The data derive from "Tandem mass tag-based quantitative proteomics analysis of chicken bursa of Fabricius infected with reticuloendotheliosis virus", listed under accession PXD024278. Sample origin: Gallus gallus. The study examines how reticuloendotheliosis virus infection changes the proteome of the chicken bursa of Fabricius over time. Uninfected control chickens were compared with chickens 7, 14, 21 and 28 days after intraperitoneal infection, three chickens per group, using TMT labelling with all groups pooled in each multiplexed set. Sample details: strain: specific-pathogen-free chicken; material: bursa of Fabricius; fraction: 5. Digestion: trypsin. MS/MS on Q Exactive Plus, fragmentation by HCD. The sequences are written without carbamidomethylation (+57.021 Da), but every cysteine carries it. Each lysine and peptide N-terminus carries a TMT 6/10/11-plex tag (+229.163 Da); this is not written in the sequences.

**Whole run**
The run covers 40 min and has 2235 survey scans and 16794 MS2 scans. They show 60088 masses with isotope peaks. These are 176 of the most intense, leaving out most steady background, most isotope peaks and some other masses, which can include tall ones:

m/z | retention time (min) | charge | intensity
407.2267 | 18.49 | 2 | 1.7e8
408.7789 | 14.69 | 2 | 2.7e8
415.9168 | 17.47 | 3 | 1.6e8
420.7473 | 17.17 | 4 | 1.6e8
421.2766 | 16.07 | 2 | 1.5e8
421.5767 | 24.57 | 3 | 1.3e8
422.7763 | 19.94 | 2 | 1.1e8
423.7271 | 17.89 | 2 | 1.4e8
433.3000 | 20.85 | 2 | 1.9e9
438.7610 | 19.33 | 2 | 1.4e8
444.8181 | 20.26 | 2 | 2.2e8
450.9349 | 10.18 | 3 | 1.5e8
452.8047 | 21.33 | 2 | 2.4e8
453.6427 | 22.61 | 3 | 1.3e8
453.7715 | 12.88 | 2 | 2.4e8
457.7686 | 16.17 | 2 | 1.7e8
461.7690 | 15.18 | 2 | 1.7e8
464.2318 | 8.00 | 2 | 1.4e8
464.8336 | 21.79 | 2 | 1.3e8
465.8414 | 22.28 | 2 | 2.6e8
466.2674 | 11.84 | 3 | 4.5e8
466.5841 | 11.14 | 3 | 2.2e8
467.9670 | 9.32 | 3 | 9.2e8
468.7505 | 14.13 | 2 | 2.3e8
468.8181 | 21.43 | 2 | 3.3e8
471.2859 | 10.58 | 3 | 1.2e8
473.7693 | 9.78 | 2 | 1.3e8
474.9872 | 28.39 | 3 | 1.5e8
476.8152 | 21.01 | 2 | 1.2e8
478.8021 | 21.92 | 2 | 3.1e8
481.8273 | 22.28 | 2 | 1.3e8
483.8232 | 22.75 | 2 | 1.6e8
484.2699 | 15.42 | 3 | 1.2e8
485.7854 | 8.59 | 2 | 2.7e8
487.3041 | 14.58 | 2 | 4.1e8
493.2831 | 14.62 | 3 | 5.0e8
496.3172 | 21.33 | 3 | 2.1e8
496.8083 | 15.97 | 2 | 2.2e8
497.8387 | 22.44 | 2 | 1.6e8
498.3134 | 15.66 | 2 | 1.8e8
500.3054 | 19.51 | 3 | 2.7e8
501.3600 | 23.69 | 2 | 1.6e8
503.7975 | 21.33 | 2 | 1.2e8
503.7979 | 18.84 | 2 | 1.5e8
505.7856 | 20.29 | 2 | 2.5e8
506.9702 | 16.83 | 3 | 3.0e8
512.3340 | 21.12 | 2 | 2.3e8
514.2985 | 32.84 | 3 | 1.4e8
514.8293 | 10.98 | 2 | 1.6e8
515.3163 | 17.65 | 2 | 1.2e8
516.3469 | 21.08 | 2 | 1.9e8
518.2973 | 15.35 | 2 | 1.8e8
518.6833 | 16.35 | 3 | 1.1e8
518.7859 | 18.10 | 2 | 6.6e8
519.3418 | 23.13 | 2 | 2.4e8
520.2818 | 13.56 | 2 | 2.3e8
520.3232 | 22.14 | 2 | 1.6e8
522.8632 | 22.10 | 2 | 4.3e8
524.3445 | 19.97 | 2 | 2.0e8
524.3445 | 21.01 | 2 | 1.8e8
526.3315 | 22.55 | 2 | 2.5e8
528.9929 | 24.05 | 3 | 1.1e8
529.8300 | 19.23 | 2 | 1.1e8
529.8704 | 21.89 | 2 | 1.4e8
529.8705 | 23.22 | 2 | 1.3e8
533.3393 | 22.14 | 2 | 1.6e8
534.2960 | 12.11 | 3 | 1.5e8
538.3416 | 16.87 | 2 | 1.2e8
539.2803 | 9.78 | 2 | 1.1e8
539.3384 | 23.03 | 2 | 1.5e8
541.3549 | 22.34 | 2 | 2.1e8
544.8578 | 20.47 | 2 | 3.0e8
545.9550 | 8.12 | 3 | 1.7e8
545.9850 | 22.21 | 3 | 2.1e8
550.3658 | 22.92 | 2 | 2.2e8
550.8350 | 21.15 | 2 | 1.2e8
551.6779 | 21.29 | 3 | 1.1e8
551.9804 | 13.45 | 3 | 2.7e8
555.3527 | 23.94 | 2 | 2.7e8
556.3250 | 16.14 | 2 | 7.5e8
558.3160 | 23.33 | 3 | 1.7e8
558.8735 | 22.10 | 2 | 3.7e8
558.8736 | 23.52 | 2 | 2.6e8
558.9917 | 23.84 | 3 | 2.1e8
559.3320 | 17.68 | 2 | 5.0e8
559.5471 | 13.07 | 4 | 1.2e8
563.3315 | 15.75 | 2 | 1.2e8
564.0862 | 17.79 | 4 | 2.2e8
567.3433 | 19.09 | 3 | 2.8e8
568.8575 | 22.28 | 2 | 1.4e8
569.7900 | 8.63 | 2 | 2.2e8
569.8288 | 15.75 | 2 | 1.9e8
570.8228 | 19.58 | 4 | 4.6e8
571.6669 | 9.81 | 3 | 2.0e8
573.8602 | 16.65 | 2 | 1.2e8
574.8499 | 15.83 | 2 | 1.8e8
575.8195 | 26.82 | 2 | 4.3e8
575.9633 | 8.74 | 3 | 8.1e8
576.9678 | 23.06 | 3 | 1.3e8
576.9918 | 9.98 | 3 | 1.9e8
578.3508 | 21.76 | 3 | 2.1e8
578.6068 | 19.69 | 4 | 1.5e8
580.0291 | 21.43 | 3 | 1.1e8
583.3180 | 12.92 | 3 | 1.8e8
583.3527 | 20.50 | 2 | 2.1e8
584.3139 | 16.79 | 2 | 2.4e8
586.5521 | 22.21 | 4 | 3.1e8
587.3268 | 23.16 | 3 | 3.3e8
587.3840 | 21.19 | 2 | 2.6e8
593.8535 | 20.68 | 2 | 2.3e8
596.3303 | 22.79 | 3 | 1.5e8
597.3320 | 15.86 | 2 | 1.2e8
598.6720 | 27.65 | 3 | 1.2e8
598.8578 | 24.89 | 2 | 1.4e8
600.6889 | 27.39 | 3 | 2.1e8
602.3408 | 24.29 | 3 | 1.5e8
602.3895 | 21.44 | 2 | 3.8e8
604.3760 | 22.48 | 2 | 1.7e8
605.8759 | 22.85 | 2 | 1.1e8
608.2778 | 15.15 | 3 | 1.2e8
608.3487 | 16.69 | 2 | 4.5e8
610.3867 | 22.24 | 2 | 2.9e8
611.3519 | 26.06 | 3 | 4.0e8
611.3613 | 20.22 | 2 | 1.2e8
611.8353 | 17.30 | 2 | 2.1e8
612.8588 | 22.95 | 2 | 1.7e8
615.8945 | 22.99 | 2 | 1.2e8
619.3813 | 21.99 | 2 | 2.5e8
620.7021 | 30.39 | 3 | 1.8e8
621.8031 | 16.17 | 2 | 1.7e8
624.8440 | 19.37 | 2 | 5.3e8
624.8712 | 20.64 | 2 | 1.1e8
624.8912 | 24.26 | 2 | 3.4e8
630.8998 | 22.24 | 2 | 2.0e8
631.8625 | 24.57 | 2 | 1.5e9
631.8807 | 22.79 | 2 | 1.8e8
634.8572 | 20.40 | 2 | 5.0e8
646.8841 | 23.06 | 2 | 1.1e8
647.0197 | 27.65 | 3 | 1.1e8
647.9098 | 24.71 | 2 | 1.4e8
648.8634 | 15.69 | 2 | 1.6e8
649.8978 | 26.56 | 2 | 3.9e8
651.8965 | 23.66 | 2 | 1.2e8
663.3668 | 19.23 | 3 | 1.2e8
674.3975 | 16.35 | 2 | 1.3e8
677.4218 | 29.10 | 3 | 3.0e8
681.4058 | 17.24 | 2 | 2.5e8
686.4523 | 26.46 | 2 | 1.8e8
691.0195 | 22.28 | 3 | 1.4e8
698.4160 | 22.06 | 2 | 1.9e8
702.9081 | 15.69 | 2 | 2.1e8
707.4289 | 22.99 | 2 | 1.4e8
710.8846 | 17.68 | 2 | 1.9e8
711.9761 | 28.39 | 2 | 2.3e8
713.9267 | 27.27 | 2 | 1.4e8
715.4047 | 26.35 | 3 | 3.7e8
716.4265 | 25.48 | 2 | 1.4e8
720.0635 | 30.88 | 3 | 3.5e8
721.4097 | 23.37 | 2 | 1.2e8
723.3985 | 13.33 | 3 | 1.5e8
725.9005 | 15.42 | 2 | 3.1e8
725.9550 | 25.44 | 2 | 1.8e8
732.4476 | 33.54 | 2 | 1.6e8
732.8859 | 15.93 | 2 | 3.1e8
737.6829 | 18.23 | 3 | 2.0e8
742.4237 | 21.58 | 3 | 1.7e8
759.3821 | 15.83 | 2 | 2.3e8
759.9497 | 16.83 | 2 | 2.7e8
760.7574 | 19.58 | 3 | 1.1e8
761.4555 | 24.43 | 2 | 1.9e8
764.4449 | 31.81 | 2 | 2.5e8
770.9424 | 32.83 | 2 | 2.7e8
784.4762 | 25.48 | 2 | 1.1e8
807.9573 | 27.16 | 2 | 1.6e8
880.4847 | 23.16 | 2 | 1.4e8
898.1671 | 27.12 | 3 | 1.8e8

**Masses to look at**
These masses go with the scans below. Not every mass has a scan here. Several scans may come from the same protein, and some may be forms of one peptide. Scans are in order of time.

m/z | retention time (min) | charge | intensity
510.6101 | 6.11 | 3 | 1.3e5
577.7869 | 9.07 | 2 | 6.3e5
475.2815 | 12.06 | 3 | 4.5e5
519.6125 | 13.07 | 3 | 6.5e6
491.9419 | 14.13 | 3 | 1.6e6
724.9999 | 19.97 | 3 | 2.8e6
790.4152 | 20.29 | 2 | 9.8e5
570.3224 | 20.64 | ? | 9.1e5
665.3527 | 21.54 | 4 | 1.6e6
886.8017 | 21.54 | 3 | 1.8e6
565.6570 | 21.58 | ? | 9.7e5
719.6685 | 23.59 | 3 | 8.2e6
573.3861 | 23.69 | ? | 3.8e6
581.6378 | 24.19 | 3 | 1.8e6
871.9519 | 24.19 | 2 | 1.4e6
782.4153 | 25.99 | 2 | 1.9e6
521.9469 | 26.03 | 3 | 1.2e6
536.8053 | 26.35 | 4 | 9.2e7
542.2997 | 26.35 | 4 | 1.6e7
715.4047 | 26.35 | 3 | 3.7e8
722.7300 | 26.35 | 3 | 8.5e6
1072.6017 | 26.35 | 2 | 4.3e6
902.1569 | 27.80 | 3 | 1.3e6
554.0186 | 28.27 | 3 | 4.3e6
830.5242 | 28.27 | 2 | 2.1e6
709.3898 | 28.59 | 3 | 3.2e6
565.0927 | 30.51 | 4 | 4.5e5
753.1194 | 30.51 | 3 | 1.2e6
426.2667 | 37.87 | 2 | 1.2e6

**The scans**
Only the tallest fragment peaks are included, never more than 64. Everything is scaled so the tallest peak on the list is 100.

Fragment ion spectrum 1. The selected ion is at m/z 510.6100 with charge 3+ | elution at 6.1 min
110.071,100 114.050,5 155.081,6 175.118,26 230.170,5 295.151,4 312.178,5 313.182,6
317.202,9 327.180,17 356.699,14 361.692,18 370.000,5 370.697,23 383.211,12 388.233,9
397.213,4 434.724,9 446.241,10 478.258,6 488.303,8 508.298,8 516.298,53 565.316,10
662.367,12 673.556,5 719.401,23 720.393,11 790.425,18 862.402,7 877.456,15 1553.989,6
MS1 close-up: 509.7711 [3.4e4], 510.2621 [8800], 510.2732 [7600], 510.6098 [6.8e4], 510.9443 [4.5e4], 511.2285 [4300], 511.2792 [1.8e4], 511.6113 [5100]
Interpretation: SAQHSAGPGPVHR
Reliability: 99%
Matched peaks: 110.071 = immonium H | 155.081 = internal GP | 175.118 = y(1) | 230.170 = intact tag | 295.151 = y(2)-NH3 | 312.178 = y(2) | 317.202 = b(1) | 327.180 = b(4)^2+ | 361.692 = b(5)-H2O^2+ | 370.697 = b(5)^2+ | 388.233 = b(2) | 397.213 = b(6)-H2O^2+ | 434.724 = b(7)^2+ | 488.303 = a(3) | 508.298 = y(4) | 516.298 = b(3) | 565.316 = y(5) | 662.367 = y(6) | 719.401 = y(7) | 790.425 = y(8) | 877.456 = y(9)

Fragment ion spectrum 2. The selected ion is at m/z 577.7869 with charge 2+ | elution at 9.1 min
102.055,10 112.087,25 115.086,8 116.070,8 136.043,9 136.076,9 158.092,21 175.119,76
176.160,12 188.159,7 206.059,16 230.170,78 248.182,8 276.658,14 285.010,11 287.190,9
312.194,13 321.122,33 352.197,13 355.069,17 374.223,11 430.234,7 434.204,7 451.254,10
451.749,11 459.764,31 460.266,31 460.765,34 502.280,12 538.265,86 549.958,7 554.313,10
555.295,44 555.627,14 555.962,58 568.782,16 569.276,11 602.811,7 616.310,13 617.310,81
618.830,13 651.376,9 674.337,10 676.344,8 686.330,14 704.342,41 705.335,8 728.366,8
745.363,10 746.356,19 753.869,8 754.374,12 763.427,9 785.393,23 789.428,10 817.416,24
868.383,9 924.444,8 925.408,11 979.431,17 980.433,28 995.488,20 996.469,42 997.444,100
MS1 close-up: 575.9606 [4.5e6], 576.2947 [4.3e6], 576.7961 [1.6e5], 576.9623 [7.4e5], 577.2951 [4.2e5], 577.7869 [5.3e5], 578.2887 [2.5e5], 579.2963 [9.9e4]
Interpretation: GTNDSLM(+31.99)R
Reliability: 90%
Matched peaks: 112.087 = immonium R-NH3 | 158.092 = y(1)-NH3 | 175.119 = y(1) | 230.170 = intact tag | 287.190 = b(1) | 321.122 = y(2)-NH3 | 434.204 = y(3)-NH3 | 502.280 = b(3) | 538.265 = y(4) | 568.782 = precursor-H2O^2+ | 569.276 = precursor-NH3^2+ | 617.310 = b(4) | 676.344 = a(5) | 686.330 = b(5)-H2O | 704.342 = b(5) | 789.428 = a(6) | 817.416 = b(6) | 868.383 = y(7)

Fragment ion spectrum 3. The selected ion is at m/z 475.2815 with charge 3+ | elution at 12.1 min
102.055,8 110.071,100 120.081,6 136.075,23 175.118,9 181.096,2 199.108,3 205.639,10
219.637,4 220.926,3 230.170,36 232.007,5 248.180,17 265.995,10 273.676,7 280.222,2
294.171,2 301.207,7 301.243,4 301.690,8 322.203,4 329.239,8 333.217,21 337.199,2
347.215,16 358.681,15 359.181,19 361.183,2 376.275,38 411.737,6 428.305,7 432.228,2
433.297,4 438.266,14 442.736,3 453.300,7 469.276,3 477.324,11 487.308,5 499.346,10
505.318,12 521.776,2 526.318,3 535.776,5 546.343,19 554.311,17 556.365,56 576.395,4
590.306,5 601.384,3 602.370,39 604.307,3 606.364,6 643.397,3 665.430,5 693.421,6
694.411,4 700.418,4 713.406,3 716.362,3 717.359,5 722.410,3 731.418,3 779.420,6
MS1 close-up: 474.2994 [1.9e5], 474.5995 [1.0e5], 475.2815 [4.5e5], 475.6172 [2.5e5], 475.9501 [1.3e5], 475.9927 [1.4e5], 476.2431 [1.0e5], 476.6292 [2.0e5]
Interpretation: VVAGHEPEK
Reliability: 99%
Matched peaks: 102.055 = immonium E | 110.071 = immonium H | 230.170 = intact tag | 301.243 = a(1) | 301.690 = y(3)^2+ | 329.239 = b(1) | 347.215 = b(5)^2+ | 376.275 = y(1) | 411.737 = b(6)^2+ | 428.305 = b(2) | 469.276 = precursor-H2O^3+ | 487.308 = y(2)-H2O | 499.346 = b(3) | 505.318 = y(2) | 556.365 = b(4) | 602.370 = y(3) | 665.430 = a(5) | 693.421 = b(5) | 713.406 = y(4)-H2O | 731.418 = y(4)

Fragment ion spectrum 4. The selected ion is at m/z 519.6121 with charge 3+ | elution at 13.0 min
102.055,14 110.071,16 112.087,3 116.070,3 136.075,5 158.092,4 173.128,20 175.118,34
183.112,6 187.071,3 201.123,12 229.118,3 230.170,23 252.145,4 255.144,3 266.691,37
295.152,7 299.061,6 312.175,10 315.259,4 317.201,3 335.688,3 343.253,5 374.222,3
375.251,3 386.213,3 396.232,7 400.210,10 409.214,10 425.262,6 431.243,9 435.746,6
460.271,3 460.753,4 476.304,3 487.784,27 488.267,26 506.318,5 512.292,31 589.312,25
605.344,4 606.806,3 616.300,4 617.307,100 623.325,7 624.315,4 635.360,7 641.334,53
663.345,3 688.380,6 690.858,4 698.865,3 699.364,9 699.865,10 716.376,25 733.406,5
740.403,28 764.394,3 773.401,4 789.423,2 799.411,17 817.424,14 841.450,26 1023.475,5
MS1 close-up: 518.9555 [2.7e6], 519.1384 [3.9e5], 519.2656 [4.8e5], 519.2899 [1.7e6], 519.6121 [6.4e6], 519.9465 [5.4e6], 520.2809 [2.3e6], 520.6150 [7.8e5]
Interpretation: SGGGEVTVESLHR
Reliability: 99%
Matched peaks: 102.055 = immonium E | 110.071 = immonium H | 112.087 = immonium R-NH3 | 158.092 = y(1)-NH3 | 173.128 = internal VT-CO | 175.118 = y(1) | 183.112 = internal VT-H2O | 187.071 = internal GE | 201.123 = internal VT | 229.118 = internal EV | 230.170 = intact tag | 295.152 = y(2)-NH3 | 312.175 = y(2) | 317.201 = b(1) | 374.222 = b(2) | 425.262 = y(3) | 431.243 = b(3) | 460.271 = a(4) | 488.267 = b(4) | 512.292 = y(4) | 589.312 = a(5) | 617.307 = b(5) | 623.325 = y(5)-H2O | 641.334 = y(5) | 688.380 = a(6) | 716.376 = b(6) | 740.403 = y(6) | 789.423 = a(7) | 799.411 = b(7)-H2O | 817.424 = b(7) | 841.450 = y(7)

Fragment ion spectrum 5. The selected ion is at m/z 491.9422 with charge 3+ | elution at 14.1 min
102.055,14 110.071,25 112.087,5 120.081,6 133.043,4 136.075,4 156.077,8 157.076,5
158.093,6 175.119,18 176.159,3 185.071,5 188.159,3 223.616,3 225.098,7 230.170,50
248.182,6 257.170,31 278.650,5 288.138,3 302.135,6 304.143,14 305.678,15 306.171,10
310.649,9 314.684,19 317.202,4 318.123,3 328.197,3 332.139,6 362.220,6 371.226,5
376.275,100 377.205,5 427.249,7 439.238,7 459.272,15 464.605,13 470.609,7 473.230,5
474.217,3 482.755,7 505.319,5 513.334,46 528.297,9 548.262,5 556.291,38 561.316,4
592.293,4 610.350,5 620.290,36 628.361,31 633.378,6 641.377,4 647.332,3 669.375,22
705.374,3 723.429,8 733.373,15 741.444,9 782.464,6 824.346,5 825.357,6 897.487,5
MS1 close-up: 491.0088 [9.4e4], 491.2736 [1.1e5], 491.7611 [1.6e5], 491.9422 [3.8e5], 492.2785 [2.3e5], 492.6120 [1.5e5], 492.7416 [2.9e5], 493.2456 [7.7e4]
Interpretation: M(+15.99)NEILN(+0.98)HK
Reliability: 99%
Matched peaks: 102.055 = immonium E | 110.071 = immonium H | 230.170 = intact tag | 257.170 = y(2)^2+ | 306.171 = y(3)-NH3^2+ | 314.684 = y(3)^2+ | 371.226 = y(4)^2+ | 376.275 = y(1) | 377.205 = b(1) | 427.249 = b(2)-CH4SO | 470.609 = precursor-CH4SO^3+ | 474.217 = b(2)-NH3 | 513.334 = y(2) | 556.291 = b(3)-CH4SO | 592.293 = a(3) | 610.350 = y(3)-H2O | 620.290 = b(3) | 628.361 = y(3) | 669.375 = b(4)-CH4SO | 705.374 = a(4) | 723.429 = y(4)-H2O | 733.373 = b(4) | 741.444 = y(4) | 782.464 = b(5)-CH4SO | 897.487 = b(6)-CH4SO

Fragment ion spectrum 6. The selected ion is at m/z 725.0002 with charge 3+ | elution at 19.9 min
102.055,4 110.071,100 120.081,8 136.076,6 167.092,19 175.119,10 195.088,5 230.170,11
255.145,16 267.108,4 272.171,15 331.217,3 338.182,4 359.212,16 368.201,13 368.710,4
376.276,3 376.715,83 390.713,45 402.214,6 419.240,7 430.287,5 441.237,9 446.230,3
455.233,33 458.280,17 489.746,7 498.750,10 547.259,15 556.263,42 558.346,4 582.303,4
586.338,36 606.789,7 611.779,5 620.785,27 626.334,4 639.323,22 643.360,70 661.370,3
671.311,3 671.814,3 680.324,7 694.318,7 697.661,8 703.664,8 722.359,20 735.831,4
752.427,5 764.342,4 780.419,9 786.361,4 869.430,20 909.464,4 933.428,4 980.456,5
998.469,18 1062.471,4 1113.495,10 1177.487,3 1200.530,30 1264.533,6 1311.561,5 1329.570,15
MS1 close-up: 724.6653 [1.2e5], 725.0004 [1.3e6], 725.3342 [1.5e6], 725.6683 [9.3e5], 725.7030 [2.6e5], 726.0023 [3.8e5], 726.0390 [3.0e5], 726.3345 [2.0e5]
Interpretation: EVQGHESDEFM(+15.99)GYFPR
Reliability: 99%
Matched peaks: 102.055 = immonium E | 110.071 = immonium H | 120.081 = immonium F | 136.076 = immonium Y | 167.092 = internal GH-CO | 175.119 = y(1) | 195.088 = internal GH | 230.170 = intact tag | 255.145 = y(2)-NH3 | 267.108 = internal HE | 272.171 = y(2) | 331.217 = a(1) | 359.212 = b(1) | 390.713 = b(5)^2+ | 402.214 = y(3)-NH3 | 419.240 = y(3) | 430.287 = a(2) | 446.230 = b(6)-H2O^2+ | 455.233 = b(6)^2+ | 458.280 = b(2) | 489.746 = b(7)-H2O^2+ | 498.750 = b(7)^2+ | 547.259 = b(8)-H2O^2+ | 556.263 = b(8)^2+ | 558.346 = a(3) | 582.303 = y(4) | 586.338 = b(3) | 611.779 = b(9)-H2O^2+ | 620.785 = b(9)^2+ | 626.334 = b(4)-NH3 | 639.323 = y(5) | 643.360 = b(4) | 694.318 = b(10)^2+ | 703.664 = precursor-CH4SO^3+ | 722.359 = y(6)-CH4SO | 752.427 = a(5) | 780.419 = b(5) | 786.361 = y(6) | 869.430 = y(7)-CH4SO | 909.464 = b(6) | 933.428 = y(7) | 998.469 = y(8)-CH4SO | 1062.471 = y(8) | 1113.495 = y(9)-CH4SO | 1177.487 = y(9) | 1200.530 = y(10)-CH4SO | 1264.533 = y(10) | 1329.570 = y(11)-CH4SO

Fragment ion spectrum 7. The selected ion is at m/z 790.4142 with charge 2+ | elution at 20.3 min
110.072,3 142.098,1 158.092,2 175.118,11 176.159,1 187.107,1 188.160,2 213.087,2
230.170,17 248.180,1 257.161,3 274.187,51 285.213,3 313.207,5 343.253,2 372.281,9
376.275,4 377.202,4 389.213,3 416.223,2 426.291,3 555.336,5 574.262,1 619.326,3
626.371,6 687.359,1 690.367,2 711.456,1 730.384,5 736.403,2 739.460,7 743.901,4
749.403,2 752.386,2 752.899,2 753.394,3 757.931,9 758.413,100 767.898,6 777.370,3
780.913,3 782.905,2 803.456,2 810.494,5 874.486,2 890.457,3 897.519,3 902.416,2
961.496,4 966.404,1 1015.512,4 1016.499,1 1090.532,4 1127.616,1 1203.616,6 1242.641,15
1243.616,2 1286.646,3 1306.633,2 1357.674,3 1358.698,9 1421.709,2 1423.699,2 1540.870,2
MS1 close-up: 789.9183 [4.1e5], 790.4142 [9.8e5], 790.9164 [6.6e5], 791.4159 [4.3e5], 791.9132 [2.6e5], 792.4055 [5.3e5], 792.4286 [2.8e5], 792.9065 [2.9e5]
Interpretation: M(+15.99)IEALASTEDVR
Reliability: 99%
Matched peaks: 158.092 = y(1)-NH3 | 175.118 = y(1) | 230.170 = intact tag | 257.161 = y(2)-NH3 | 274.187 = y(2) | 377.202 = b(1) | 389.213 = y(3) | 426.291 = b(2)-CH4SO | 619.326 = b(3) | 626.371 = b(4)-CH4SO | 690.367 = b(4) | 758.413 = precursor-CH4SO^2+ | 777.370 = y(7) | 803.456 = b(5) | 810.494 = b(6)-CH4SO | 874.486 = b(6) | 890.457 = y(8) | 897.519 = b(7)-CH4SO | 961.496 = y(9) | 1090.532 = y(10) | 1127.616 = b(9)-CH4SO | 1203.616 = y(11) | 1242.641 = b(10)-CH4SO | 1306.633 = b(10)

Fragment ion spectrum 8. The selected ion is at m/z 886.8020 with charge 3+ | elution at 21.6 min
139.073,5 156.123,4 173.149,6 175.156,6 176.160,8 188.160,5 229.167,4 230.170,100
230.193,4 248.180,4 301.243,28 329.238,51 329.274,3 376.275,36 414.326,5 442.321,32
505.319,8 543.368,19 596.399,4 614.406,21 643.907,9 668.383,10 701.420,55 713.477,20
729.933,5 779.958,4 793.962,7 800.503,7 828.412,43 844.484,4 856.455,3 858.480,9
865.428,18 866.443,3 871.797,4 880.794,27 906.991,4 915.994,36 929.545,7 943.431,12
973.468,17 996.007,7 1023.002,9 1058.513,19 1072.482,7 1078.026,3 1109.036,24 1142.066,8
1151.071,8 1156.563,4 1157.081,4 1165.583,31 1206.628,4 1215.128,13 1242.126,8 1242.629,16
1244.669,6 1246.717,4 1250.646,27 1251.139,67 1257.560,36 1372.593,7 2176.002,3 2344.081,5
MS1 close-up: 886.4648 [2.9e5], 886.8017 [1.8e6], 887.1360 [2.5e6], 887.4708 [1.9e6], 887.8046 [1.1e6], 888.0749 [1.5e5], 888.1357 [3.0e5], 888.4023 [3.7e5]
Interpretation: VLTAVSEKDGQEDCYEK
Reliability: 99%
Matched peaks: 230.170 = intact tag | 301.243 = a(1) | 329.238 = b(1) | 376.275 = y(1) | 414.326 = a(2) | 442.321 = b(2) | 505.319 = y(2) | 543.368 = b(3) | 596.399 = b(4)-H2O | 614.406 = b(4) | 643.907 = b(8)^2+ | 668.383 = y(3) | 701.420 = b(9)^2+ | 713.477 = b(5) | 729.933 = b(10)^2+ | 793.962 = b(11)^2+ | 800.503 = b(6) | 828.412 = y(4) | 858.480 = b(12)^2+ | 865.428 = y(10)^2+ | 880.794 = precursor-H2O^3+ | 906.991 = b(13)-H2O^2+ | 915.994 = b(13)^2+ | 929.545 = b(7) | 943.431 = y(5) | 973.468 = y(12)^2+ | 996.007 = b(14)^2+ | 1023.002 = y(13)^2+ | 1058.513 = y(14)^2+ | 1072.482 = y(6) | 1109.036 = y(15)^2+ | 1142.066 = b(16)^2+ | 1156.563 = y(16)-H2O^2+ | 1157.081 = y(16)-NH3^2+ | 1165.583 = y(16)^2+ | 1257.560 = y(8) | 1372.593 = y(9)

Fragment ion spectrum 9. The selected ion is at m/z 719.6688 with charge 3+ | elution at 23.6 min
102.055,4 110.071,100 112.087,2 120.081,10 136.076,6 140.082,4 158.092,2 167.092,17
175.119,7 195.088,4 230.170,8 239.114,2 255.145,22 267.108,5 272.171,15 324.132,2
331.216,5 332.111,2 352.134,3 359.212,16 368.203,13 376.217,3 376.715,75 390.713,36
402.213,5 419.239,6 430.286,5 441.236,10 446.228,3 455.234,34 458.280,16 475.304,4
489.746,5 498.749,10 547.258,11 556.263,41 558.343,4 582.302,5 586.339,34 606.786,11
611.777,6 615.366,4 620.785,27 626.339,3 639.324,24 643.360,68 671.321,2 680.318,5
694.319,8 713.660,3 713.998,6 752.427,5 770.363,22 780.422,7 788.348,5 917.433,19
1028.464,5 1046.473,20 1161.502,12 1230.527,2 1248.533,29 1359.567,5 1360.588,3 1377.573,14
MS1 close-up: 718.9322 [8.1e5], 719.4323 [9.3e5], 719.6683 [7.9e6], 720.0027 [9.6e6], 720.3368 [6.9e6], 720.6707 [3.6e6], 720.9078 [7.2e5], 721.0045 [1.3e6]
Compared with scan 6, the neutral mass is about 15.99 Da lighter. Recurring here: that scan's b(8)^2+, b(9)^2+, b(10)^2+, y(1), y(2), y(3), y(4) and y(5). Moved by the same mass: that scan's y(6) to 770.363, y(7) to 917.433, y(8) to 1046.473, y(9) to 1161.502, y(10) to 1248.533.
Interpretation: EVQGHESDEFMGYFPR
Reliability: 99%
Matched peaks: 102.055 = immonium E | 110.071 = immonium H | 112.087 = immonium R-NH3 | 120.081 = immonium F | 136.076 = immonium Y | 158.092 = y(1)-NH3 | 167.092 = internal GH-CO | 175.119 = y(1) | 195.088 = internal GH | 230.170 = intact tag | 239.114 = internal HE-CO | 255.145 = y(2)-NH3 | 267.108 = internal HE | 272.171 = y(2) | 324.132 = internal GHE | 331.216 = a(1) | 332.111 = internal ESD | 352.134 = internal MGY | 359.212 = b(1) | 390.713 = b(5)^2+ | 402.213 = y(3)-NH3 | 419.239 = y(3) | 430.286 = a(2) | 446.228 = b(6)-H2O^2+ | 455.234 = b(6)^2+ | 458.280 = b(2) | 489.746 = b(7)-H2O^2+ | 498.749 = b(7)^2+ | 547.258 = b(8)-H2O^2+ | 556.263 = b(8)^2+ | 558.343 = a(3) | 582.302 = y(4) | 586.339 = b(3) | 611.777 = b(9)-H2O^2+ | 615.366 = a(4) | 620.785 = b(9)^2+ | 626.339 = b(4)-NH3 | 639.324 = y(5) | 643.360 = b(4) | 694.319 = b(10)^2+ | 713.660 = precursor-H2O^3+ | 713.998 = precursor-NH3^3+ | 752.427 = a(5) | 770.363 = y(6) | 780.422 = b(5) | 788.348 = b(12)^2+ | 917.433 = y(7) | 1028.464 = y(8)-H2O | 1046.473 = y(8) | 1161.502 = y(9) | 1230.527 = y(10)-H2O | 1248.533 = y(10) | 1359.567 = y(11)-H2O | 1377.573 = y(11)

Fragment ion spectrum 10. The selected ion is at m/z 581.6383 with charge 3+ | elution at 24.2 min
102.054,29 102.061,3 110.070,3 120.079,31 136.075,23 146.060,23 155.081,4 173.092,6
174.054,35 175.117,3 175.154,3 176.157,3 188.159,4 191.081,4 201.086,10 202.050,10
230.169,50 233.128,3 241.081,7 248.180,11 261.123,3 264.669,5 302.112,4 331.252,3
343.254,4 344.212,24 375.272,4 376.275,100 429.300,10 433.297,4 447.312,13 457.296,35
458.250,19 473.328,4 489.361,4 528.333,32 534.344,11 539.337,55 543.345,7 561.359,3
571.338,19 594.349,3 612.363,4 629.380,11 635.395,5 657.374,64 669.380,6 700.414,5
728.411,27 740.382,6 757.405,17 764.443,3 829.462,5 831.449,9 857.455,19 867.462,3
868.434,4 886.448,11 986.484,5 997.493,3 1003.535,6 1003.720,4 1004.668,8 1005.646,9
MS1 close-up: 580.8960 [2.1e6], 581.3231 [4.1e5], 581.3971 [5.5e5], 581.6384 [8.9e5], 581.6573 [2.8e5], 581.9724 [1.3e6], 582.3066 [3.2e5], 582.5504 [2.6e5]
Interpretation: NIAEAEEW(+31.99)YK
Reliability: 90%
Matched peaks: 102.054 = immonium E | 136.075 = immonium Y | 173.092 = internal AE-CO | 201.086 = internal AE | 230.169 = intact tag | 344.212 = b(1) | 376.275 = y(1) | 429.300 = a(2) | 457.296 = b(2) | 528.333 = b(3) | 539.337 = y(2) | 629.380 = a(4) | 657.374 = b(4) | 700.414 = a(5) | 728.411 = b(5) | 740.382 = y(3)-NH3 | 757.405 = y(3) | 829.462 = a(6) | 857.455 = b(6) | 868.434 = y(4)-H2O | 886.448 = y(4)

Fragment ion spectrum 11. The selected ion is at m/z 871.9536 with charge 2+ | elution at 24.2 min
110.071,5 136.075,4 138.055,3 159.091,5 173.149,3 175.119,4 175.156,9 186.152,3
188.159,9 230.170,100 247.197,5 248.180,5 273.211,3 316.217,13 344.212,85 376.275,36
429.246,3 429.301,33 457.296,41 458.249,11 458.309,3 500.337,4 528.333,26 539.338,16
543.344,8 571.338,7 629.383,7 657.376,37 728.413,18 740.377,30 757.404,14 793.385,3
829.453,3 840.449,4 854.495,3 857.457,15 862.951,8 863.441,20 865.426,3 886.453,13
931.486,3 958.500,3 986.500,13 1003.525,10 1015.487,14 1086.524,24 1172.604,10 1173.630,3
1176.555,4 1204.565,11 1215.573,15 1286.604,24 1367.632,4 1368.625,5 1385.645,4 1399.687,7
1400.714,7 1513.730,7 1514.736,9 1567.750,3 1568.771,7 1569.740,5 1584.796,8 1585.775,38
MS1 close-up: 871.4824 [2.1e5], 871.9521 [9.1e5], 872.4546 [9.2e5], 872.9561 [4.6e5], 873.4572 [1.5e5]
Same neutral mass as scan 10, at another charge and at about the same time. Shared peaks include that scan's b(3), b(4), b(5), b(6), y(1), y(2), y(3) and y(4).
Interpretation: NIAEAEEW(+31.99)YK
Reliability: 90%
Matched peaks: 136.075 = immonium Y | 159.091 = immonium W | 230.170 = intact tag | 316.217 = a(1) | 344.212 = b(1) | 376.275 = y(1) | 429.301 = a(2) | 457.296 = b(2) | 500.337 = a(3) | 528.333 = b(3) | 539.338 = y(2) | 629.383 = a(4) | 657.376 = b(4) | 728.413 = b(5) | 740.377 = y(3)-NH3 | 757.404 = y(3) | 857.457 = b(6) | 862.951 = precursor-H2O^2+ | 863.441 = precursor-NH3^2+ | 886.453 = y(4) | 958.500 = a(7) | 986.500 = b(7) | 1015.487 = y(5) | 1086.524 = y(6) | 1204.565 = b(8) | 1215.573 = y(7) | 1286.604 = y(8) | 1367.632 = b(9) | 1368.625 = b(9) iso1 | 1399.687 = y(9)

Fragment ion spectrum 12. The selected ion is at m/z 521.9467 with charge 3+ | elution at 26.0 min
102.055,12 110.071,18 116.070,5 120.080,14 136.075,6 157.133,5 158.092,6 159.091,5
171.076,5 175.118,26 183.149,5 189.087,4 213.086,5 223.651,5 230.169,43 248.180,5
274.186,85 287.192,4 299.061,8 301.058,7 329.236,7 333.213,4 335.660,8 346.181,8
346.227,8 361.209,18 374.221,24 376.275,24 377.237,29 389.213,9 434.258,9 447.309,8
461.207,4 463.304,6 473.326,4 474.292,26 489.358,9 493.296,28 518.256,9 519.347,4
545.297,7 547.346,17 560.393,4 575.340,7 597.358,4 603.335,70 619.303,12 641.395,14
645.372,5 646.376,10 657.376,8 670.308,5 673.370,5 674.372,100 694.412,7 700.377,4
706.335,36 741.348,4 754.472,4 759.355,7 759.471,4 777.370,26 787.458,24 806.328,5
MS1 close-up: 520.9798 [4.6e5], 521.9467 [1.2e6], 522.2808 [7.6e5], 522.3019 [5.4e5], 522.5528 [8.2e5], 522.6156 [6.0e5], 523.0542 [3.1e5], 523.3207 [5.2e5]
Against scan 7, this peptide measures about 16.00 Da lighter. Recurring here: that scan's y(1), y(2), y(3) and y(7). Moved by the same mass: scan 7's b(1) to 361.209, b(3) to 603.335, b(4) to 674.372, b(5) to 787.458.
Interpretation: MIEALASTEDVR
Reliability: 99%
Matched peaks: 102.055 = immonium E | 158.092 = y(1)-NH3 | 171.076 = internal ST-H2O | 175.118 = y(1) | 189.087 = internal ST | 230.169 = intact tag | 274.186 = y(2) | 333.213 = a(1) | 361.209 = b(1) | 389.213 = y(3) | 474.292 = b(2) | 518.256 = y(4) | 575.340 = a(3) | 603.335 = b(3) | 619.303 = y(5) | 646.376 = a(4) | 674.372 = b(4) | 706.335 = y(6) | 759.355 = y(7)-H2O | 777.370 = y(7) | 787.458 = b(5)

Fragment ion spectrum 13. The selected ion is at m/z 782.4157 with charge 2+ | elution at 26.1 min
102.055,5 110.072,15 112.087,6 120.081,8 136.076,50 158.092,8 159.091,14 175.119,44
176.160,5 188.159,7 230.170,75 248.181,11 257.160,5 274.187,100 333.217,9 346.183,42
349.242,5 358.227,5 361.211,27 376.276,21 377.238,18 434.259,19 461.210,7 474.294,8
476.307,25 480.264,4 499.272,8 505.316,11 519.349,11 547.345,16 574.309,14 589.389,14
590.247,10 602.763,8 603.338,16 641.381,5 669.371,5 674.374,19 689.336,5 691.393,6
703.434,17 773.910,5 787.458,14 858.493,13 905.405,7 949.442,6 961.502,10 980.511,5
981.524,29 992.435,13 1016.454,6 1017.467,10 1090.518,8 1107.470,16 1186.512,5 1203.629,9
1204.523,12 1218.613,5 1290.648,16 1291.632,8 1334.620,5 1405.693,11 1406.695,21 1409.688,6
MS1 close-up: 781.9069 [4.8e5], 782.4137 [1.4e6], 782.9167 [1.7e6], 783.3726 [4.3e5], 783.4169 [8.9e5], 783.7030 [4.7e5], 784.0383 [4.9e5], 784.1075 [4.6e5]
The same neutral mass as scan 12, at another charge and at about the same time. Shared peaks include that scan's b(1), b(2), b(3), b(4), b(5), y(1) and y(2).
Interpretation: MIEALASTEDVR
Reliability: 99%
Matched peaks: 102.055 = immonium E | 112.087 = immonium R-NH3 | 158.092 = y(1)-NH3 | 175.119 = y(1) | 230.170 = intact tag | 257.160 = y(2)-NH3 | 274.187 = y(2) | 333.217 = a(1) | 361.211 = b(1) | 474.294 = b(2) | 603.338 = b(3) | 674.374 = b(4) | 773.910 = precursor-NH3^2+ | 787.458 = b(5) | 858.493 = b(6) | 961.502 = y(9) | 1203.629 = y(11) | 1290.648 = b(10)

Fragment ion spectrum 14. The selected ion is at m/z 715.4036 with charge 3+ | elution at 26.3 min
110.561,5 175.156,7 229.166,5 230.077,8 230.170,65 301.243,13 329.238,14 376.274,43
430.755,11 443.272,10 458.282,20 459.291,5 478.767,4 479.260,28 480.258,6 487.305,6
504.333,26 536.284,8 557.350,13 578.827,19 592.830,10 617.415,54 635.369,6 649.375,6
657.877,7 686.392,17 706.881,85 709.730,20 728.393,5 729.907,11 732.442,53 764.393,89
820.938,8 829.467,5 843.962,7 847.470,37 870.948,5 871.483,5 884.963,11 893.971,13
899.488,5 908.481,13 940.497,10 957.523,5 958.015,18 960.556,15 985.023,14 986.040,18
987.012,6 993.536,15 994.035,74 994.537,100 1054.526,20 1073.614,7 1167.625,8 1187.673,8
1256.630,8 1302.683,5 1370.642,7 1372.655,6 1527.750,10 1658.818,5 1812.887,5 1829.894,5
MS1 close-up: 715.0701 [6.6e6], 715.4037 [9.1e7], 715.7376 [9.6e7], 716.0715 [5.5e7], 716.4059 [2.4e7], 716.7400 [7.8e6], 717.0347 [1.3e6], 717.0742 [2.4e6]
Interpretation: VEVERDNLLDDLQK
Reliability: 99%
Matched peaks: 230.077 = internal DN | 230.170 = intact tag | 301.243 = a(1) | 329.238 = b(1) | 376.274 = y(1) | 458.282 = b(2) | 479.260 = b(6)^2+ | 487.305 = y(2)-NH3 | 504.333 = y(2) | 536.284 = b(7)^2+ | 557.350 = b(3) | 592.830 = b(8)^2+ | 617.415 = y(3) | 649.375 = b(9)^2+ | 686.392 = b(4) | 706.881 = b(10)^2+ | 709.730 = precursor-NH3^3+ | 729.907 = y(10)^2+ | 732.442 = y(4) | 764.393 = b(11)^2+ | 820.938 = b(12)^2+ | 829.467 = y(5)-H2O | 843.962 = y(12)^2+ | 847.470 = y(5) | 884.963 = b(13)^2+ | 899.488 = y(13)-H2O^2+ | 908.481 = y(13)^2+ | 940.497 = b(6)-NH3 | 957.523 = b(6) | 960.556 = y(6) | 1054.526 = b(7)-NH3 | 1167.625 = b(8)-NH3 | 1187.673 = y(8)

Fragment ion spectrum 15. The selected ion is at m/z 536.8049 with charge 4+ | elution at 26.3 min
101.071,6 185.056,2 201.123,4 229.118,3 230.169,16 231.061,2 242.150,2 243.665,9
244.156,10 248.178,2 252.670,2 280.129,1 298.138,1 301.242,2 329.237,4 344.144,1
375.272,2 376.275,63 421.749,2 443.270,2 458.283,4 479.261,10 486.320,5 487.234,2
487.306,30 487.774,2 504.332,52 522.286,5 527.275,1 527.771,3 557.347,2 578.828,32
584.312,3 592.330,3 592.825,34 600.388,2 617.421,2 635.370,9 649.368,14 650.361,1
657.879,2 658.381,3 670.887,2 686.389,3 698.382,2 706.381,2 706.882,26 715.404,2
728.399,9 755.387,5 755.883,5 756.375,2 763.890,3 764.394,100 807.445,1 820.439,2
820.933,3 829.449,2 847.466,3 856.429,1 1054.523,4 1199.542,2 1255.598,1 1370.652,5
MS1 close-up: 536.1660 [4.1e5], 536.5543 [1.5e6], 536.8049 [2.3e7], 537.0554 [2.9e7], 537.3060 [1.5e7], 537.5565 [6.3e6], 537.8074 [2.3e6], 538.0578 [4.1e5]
The same neutral mass as scan 14, at another charge and at about the same time. Shared peaks include scan 14's b(9)^2+, b(10)^2+, b(11)^2+, b(12)^2+, y(1), y(2), y(3) and y(5).
Interpretation: VEVERDNLLDDLQK
Reliability: 99%
Matched peaks: 101.071 = immonium Q | 201.123 = internal EV-CO | 229.118 = internal EV | 230.169 = intact tag | 231.061 = internal DD | 242.150 = internal LQ | 244.156 = y(2)-NH3^2+ | 252.670 = y(2)^2+ | 301.242 = a(1) | 329.237 = b(1) | 344.144 = internal LDD | 376.275 = y(1) | 421.749 = b(5)^2+ | 458.283 = b(2) | 479.261 = b(6)^2+ | 486.320 = y(2)-H2O | 487.306 = y(2)-NH3 | 504.332 = y(2) | 527.275 = b(7)-H2O^2+ | 527.771 = b(7)-NH3^2+ | 557.347 = b(3) | 584.312 = b(8)-NH3^2+ | 592.825 = b(8)^2+ | 600.388 = y(3)-NH3 | 617.421 = y(3) | 649.368 = b(9)^2+ | 686.389 = b(4) | 706.882 = b(10)^2+ | 715.404 = precursor^3+ | 755.387 = b(11)-H2O^2+ | 755.883 = b(11)-NH3^2+ | 764.394 = b(11)^2+ | 820.933 = b(12)^2+ | 847.466 = y(5) | 1054.523 = b(7)-NH3

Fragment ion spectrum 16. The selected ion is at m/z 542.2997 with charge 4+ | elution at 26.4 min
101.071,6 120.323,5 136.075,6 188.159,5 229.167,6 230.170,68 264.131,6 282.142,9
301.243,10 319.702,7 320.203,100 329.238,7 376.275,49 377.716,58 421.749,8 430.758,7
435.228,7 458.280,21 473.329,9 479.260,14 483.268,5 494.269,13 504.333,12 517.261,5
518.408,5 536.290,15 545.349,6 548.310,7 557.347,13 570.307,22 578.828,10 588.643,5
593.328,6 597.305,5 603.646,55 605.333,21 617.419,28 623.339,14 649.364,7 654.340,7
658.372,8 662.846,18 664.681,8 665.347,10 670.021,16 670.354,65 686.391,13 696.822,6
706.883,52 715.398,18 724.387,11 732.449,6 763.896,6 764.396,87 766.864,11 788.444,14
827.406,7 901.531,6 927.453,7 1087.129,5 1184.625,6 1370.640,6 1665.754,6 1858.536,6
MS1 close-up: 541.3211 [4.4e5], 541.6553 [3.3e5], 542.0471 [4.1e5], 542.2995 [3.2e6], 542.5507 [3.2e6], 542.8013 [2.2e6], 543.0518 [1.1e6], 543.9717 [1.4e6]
Compared with scan 15, this peptide measures about 21.98 Da heavier. Recurring here: scan 15's b(4), b(5)^2+, b(6)^2+, b(9)^2+, b(10)^2+, y(1), y(2) and y(3).
Interpretation: VEVERDNLLDDLQK with a sodium ion in place of a proton (+21.982 Da); the site is not settled
Reliability: 90%
Matched peaks: 101.071 = immonium Q | 230.170 = intact tag | 301.243 = a(1) | 329.238 = b(1) | 376.275 = y(1) | 377.716 = y(4)^2+ | 421.749 = b(5)^2+ | 435.228 = y(5)^2+ | 458.280 = b(2) | 479.260 = b(6)^2+ | 494.269 = y(10)^3+ | 504.333 = y(2) | 536.290 = b(7)^2+ | 548.310 = y(7)^2+ | 557.347 = b(3) | 570.307 = y(12)^3+ | 605.333 = y(8)^2+ | 617.419 = y(3) | 649.364 = b(9)^2+ | 654.340 = y(9)-NH3^2+ | 662.846 = y(9)^2+ | 686.391 = b(4) | 706.883 = b(10)^2+ | 766.864 = b(11)-NH3^2+ | 1184.625 = b(8)

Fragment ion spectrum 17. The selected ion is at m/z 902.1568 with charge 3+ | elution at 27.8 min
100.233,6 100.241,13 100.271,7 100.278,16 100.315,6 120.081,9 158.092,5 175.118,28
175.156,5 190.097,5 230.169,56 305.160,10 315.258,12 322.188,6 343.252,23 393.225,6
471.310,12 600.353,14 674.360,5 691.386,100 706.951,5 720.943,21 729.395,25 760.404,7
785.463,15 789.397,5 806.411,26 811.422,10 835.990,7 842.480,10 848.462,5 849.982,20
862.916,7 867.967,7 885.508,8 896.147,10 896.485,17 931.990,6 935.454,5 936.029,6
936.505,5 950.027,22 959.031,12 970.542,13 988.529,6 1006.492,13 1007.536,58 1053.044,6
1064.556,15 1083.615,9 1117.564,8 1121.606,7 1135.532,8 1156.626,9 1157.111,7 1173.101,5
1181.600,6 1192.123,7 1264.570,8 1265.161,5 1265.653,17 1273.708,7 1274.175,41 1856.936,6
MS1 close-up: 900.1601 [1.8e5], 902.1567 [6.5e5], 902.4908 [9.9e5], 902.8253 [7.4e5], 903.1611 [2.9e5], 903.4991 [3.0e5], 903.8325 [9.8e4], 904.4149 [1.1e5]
Interpretation: LQEEIQLKEEAEN(+0.98)NLAAFR
Reliability: 99%
Matched peaks: 120.081 = immonium F | 158.092 = y(1)-NH3 | 175.118 = y(1) | 230.169 = intact tag | 305.160 = y(2)-NH3 | 315.258 = a(1) | 322.188 = y(2) | 343.252 = b(1) | 393.225 = y(3) | 471.310 = b(2) | 600.353 = b(3) | 674.360 = y(6)-NH3 | 691.386 = y(6) | 720.943 = b(8)^2+ | 729.395 = b(4) | 785.463 = b(9)^2+ | 806.411 = y(7) | 811.422 = y(12)^2+ | 842.480 = b(5) | 849.982 = b(10)^2+ | 867.967 = y(13)^2+ | 885.508 = b(11)^2+ | 896.147 = precursor-H2O^3+ | 896.485 = precursor-NH3^3+ | 931.990 = y(14)^2+ | 935.454 = y(8) | 950.027 = b(12)^2+ | 970.542 = b(6) | 988.529 = y(15)^2+ | 1006.492 = y(9) | 1007.536 = b(13)^2+ | 1053.044 = y(16)^2+ | 1064.556 = b(14)^2+ | 1083.615 = b(7) | 1117.564 = y(17)^2+ | 1135.532 = y(10) | 1156.626 = b(16)^2+ | 1173.101 = y(18)-NH3^2+ | 1181.600 = y(18)^2+ | 1192.123 = b(17)^2+ | 1264.570 = y(11)

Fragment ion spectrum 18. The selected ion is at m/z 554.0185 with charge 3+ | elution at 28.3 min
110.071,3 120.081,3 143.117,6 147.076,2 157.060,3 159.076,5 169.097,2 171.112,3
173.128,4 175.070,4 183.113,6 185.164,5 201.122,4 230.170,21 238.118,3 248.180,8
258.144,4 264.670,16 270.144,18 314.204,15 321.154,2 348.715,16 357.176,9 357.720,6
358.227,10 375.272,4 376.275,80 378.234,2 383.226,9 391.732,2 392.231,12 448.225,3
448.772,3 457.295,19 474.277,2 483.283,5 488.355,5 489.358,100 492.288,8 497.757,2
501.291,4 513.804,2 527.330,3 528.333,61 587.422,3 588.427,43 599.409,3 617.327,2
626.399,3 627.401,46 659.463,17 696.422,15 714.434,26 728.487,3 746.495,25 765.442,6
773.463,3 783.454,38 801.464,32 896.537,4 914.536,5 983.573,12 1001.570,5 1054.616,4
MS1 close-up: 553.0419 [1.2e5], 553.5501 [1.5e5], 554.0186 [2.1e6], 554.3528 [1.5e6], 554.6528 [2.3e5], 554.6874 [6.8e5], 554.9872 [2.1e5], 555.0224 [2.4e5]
Interpretation: QVAVSSLSAVIK
Reliability: 99%
Matched peaks: 143.117 = internal VA-CO | 147.076 = internal SS-CO | 157.060 = internal SS-H2O | 159.076 = internal SA | 171.112 = internal VA | 173.128 = internal SL-CO | 175.070 = internal SS | 183.113 = internal SL-H2O | 201.122 = internal SL | 230.170 = intact tag | 258.144 = internal AVS | 358.227 = b(1) | 376.275 = y(1) | 457.295 = b(2) | 489.358 = y(2) | 528.333 = b(3) | 588.427 = y(3) | 599.409 = a(4) | 627.401 = b(4) | 659.463 = y(4) | 696.422 = b(5)-H2O | 714.434 = b(5) | 728.487 = y(5)-H2O | 746.495 = y(5) | 783.454 = b(6)-H2O | 801.464 = b(6) | 896.537 = b(7)-H2O | 983.573 = b(8)-H2O

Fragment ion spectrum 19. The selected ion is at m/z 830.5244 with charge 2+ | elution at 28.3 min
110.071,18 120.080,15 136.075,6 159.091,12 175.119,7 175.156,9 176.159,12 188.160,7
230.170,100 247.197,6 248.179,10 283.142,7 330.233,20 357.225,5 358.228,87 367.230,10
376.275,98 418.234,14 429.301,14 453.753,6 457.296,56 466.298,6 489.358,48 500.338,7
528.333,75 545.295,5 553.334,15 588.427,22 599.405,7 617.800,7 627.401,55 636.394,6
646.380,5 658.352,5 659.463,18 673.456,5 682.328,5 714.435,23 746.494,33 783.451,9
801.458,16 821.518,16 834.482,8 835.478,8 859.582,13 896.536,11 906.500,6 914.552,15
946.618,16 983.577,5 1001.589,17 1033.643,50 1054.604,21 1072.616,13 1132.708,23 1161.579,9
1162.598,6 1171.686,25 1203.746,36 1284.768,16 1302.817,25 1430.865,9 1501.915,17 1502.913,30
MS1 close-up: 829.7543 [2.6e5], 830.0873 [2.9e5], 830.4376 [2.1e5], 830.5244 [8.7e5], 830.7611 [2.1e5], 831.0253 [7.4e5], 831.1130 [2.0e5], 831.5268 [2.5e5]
The same neutral mass as scan 18, in a different charge state and at about the same time. Recurring here: scan 18's b(4), b(5), b(6), y(1), y(2), y(3), y(4) and y(5).
Interpretation: QVAVSSLSAVIK
Reliability: 99%
Matched peaks: 230.170 = intact tag | 330.233 = a(1) | 358.228 = b(1) | 376.275 = y(1) | 429.301 = a(2) | 457.296 = b(2) | 489.358 = y(2) | 500.338 = a(3) | 528.333 = b(3) | 588.427 = y(3) | 599.405 = a(4) | 627.401 = b(4) | 659.463 = y(4) | 714.435 = b(5) | 746.494 = y(5) | 783.451 = b(6)-H2O | 801.458 = b(6) | 821.518 = precursor-H2O^2+ | 859.582 = y(6) | 896.536 = b(7)-H2O | 914.552 = b(7) | 946.618 = y(7) | 983.577 = b(8)-H2O | 1001.589 = b(8) | 1033.643 = y(8) | 1054.604 = b(9)-H2O | 1072.616 = b(9) | 1132.708 = y(9) | 1171.686 = b(10) | 1203.746 = y(10) | 1284.768 = b(11) | 1302.817 = y(11)

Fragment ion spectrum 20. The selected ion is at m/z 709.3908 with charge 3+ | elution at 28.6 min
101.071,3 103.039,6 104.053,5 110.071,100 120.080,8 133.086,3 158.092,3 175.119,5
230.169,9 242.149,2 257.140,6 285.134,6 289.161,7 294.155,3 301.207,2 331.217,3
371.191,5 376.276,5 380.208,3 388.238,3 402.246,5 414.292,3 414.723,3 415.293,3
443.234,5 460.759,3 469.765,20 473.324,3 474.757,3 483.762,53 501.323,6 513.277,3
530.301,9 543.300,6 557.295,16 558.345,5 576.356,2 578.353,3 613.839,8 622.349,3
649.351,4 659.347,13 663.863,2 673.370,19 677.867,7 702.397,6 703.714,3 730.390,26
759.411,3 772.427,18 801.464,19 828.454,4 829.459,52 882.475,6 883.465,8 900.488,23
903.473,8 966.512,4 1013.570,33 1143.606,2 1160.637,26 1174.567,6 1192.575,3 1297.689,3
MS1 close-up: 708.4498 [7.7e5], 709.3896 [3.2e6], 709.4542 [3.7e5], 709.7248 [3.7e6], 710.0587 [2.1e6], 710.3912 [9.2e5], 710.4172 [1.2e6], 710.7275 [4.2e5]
Interpretation: TGIGN(+0.98)GVHFLQLEQIGGR
Reliability: 99%
Matched peaks: 101.071 = immonium Q | 110.071 = immonium H | 120.080 = immonium F | 158.092 = y(1)-NH3 | 175.119 = y(1) | 230.169 = intact tag | 242.149 = internal LQ | 257.140 = y(5)-NH3^2+ | 285.134 = internal HF | 289.161 = y(3) | 294.155 = internal GVH | 331.217 = b(1) | 371.191 = internal QLE | 388.238 = b(2) | 402.246 = y(4) | 473.324 = a(3) | 474.757 = b(8)-H2O^2+ | 483.762 = b(8)^2+ | 501.323 = b(3) | 513.277 = y(5)-NH3 | 530.301 = y(5) | 557.295 = b(9)^2+ | 558.345 = b(4) | 613.839 = b(10)^2+ | 649.351 = y(11)^2+ | 659.347 = y(6) | 673.370 = b(5) | 677.867 = b(11)^2+ | 702.397 = a(6) | 703.714 = precursor-NH3^3+ | 730.390 = b(6) | 772.427 = y(7) | 801.464 = a(7) | 829.459 = b(7) | 882.475 = y(8)-H2O | 883.465 = y(8)-NH3 | 900.488 = y(8) | 966.512 = b(8) | 1013.570 = y(9) | 1143.606 = y(10)-NH3 | 1160.637 = y(10) | 1297.689 = y(11)

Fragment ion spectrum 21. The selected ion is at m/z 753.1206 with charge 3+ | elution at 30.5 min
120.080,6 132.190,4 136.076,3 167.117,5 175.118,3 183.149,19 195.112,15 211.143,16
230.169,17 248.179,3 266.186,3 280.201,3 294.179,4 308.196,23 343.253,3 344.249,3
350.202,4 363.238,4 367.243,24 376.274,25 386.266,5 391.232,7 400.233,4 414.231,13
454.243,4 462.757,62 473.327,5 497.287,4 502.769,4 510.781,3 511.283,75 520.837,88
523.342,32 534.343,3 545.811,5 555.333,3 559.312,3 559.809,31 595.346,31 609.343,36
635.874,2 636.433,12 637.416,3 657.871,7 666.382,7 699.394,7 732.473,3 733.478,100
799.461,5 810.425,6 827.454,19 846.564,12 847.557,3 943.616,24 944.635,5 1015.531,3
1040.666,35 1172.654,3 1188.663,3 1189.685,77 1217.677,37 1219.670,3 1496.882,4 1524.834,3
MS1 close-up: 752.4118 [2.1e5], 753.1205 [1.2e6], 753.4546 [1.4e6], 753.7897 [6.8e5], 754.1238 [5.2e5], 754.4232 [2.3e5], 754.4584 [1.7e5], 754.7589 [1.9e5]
Interpretation: RPSEQPPPVPPLPLFK
Reliability: 99%
Matched peaks: 120.080 = immonium F | 167.117 = internal PP-CO | 183.149 = internal PL-CO | 195.112 = internal PP | 211.143 = internal PL | 230.169 = intact tag | 294.179 = internal PPV | 308.196 = internal PPL | 350.202 = b(4)^2+ | 367.243 = y(4)^2+ | 376.274 = y(1) | 386.266 = b(1) | 391.232 = internal PPPV | 414.231 = b(5)^2+ | 454.243 = b(6)-NH3^2+ | 462.757 = b(6)^2+ | 502.769 = b(7)-NH3^2+ | 511.283 = b(7)^2+ | 520.837 = y(7)^2+ | 523.342 = y(2) | 559.809 = b(8)^2+ | 609.343 = b(9)^2+ | 657.871 = b(10)^2+ | 699.394 = b(4) | 733.478 = y(4) | 799.461 = a(5) | 810.425 = b(5)-NH3 | 827.454 = b(5) | 846.564 = y(5) | 943.616 = y(6) | 1040.666 = y(7) | 1189.685 = a(9) | 1217.677 = b(9)

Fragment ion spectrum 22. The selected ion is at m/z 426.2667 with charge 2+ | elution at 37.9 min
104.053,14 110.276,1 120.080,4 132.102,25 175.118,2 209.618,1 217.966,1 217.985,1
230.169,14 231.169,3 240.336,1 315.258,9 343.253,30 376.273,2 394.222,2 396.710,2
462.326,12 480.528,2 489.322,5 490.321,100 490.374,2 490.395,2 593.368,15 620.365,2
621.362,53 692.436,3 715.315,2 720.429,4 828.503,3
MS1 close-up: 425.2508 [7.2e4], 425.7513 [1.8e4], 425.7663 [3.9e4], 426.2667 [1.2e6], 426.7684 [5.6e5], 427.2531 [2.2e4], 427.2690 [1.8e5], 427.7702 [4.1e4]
Interpretation: unassigned

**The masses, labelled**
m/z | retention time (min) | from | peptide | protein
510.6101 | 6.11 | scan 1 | SAQHSAGPGPVHR | CAPG
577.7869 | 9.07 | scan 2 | GTNDSLM(+31.99)R | DES
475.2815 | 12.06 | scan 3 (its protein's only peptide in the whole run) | VVAGHEPEK | TRAF3IP1 (rests on one peptide)
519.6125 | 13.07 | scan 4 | SGGGEVTVESLHR | PREB
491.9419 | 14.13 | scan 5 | M(+15.99)NEILN(+0.98)HK | BLMH
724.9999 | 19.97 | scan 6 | EVQGHESDEFM(+15.99)GYFPR | CAPG
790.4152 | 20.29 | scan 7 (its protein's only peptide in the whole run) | M(+15.99)IEALASTEDVR | LNPEP (rests on one peptide)
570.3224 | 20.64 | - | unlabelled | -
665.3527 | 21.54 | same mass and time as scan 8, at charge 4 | VLTAVSEKDGQEDCYEK | BLMH
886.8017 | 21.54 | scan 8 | VLTAVSEKDGQEDCYEK | BLMH
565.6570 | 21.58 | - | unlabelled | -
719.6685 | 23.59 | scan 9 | EVQGHESDEFMGYFPR | CAPG
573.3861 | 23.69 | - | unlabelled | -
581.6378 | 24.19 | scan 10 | NIAEAEEW(+31.99)YK | DES
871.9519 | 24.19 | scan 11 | NIAEAEEW(+31.99)YK | DES
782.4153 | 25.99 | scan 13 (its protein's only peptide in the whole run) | MIEALASTEDVR | LNPEP (rests on one peptide)
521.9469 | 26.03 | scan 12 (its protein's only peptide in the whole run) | MIEALASTEDVR | LNPEP (rests on one peptide)
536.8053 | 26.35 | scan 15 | VEVERDNLLDDLQK | DES
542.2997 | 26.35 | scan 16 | VEVERDNLLDDLQK with a sodium ion in place of a proton (+21.982 Da); the site is not settled | DES
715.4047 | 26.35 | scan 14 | VEVERDNLLDDLQK | DES
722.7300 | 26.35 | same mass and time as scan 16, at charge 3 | VEVERDNLLDDLQK + a sodium ion in place of a proton (+21.982 Da) (site open) | DES
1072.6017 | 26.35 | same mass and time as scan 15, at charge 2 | VEVERDNLLDDLQK | DES
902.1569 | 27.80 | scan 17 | LQEEIQLKEEAEN(+0.98)NLAAFR | DES
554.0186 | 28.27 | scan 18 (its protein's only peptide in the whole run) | QVAVSSLSAVIK | MSH2 (rests on one peptide)
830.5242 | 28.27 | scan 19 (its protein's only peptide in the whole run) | QVAVSSLSAVIK | MSH2 (rests on one peptide)
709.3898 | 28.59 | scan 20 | TGIGN(+0.98)GVHFLQLEQIGGR | PREB
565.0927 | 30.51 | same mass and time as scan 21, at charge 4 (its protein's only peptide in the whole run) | RPSEQPPPVPPLPLFK | SH3BP2 (rests on one peptide)
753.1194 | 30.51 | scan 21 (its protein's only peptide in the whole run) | RPSEQPPPVPPLPLFK | SH3BP2 (rests on one peptide)
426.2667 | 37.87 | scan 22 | unlabelled | -

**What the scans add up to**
- Scans 1, 6 and 9: 2 peptides of Macrophage-capping protein (CAPG, A0A8V0ZG34). These scans cover residues 242-257 and 272-284 of its 493 residues.
- Scans 2, 10, 11, 14, 15, 16 and 17: 4 peptides of Desmin (DES, P02542). These scans cover residues 168-181, 186-204, 280-289 and 332-339 of its 464 residues.
- Scans 4 and 20: 2 peptides of Prolactin regulatory element binding (PREB, A0A8V0XWC7). These scans cover residues 38-55 and 128-140 of its 492 residues.
- Scans 5 and 8: 2 peptides of Bleomycin hydrolase (BLMH, P87362). These scans cover residues 177-184 and 375-391 of its 455 residues.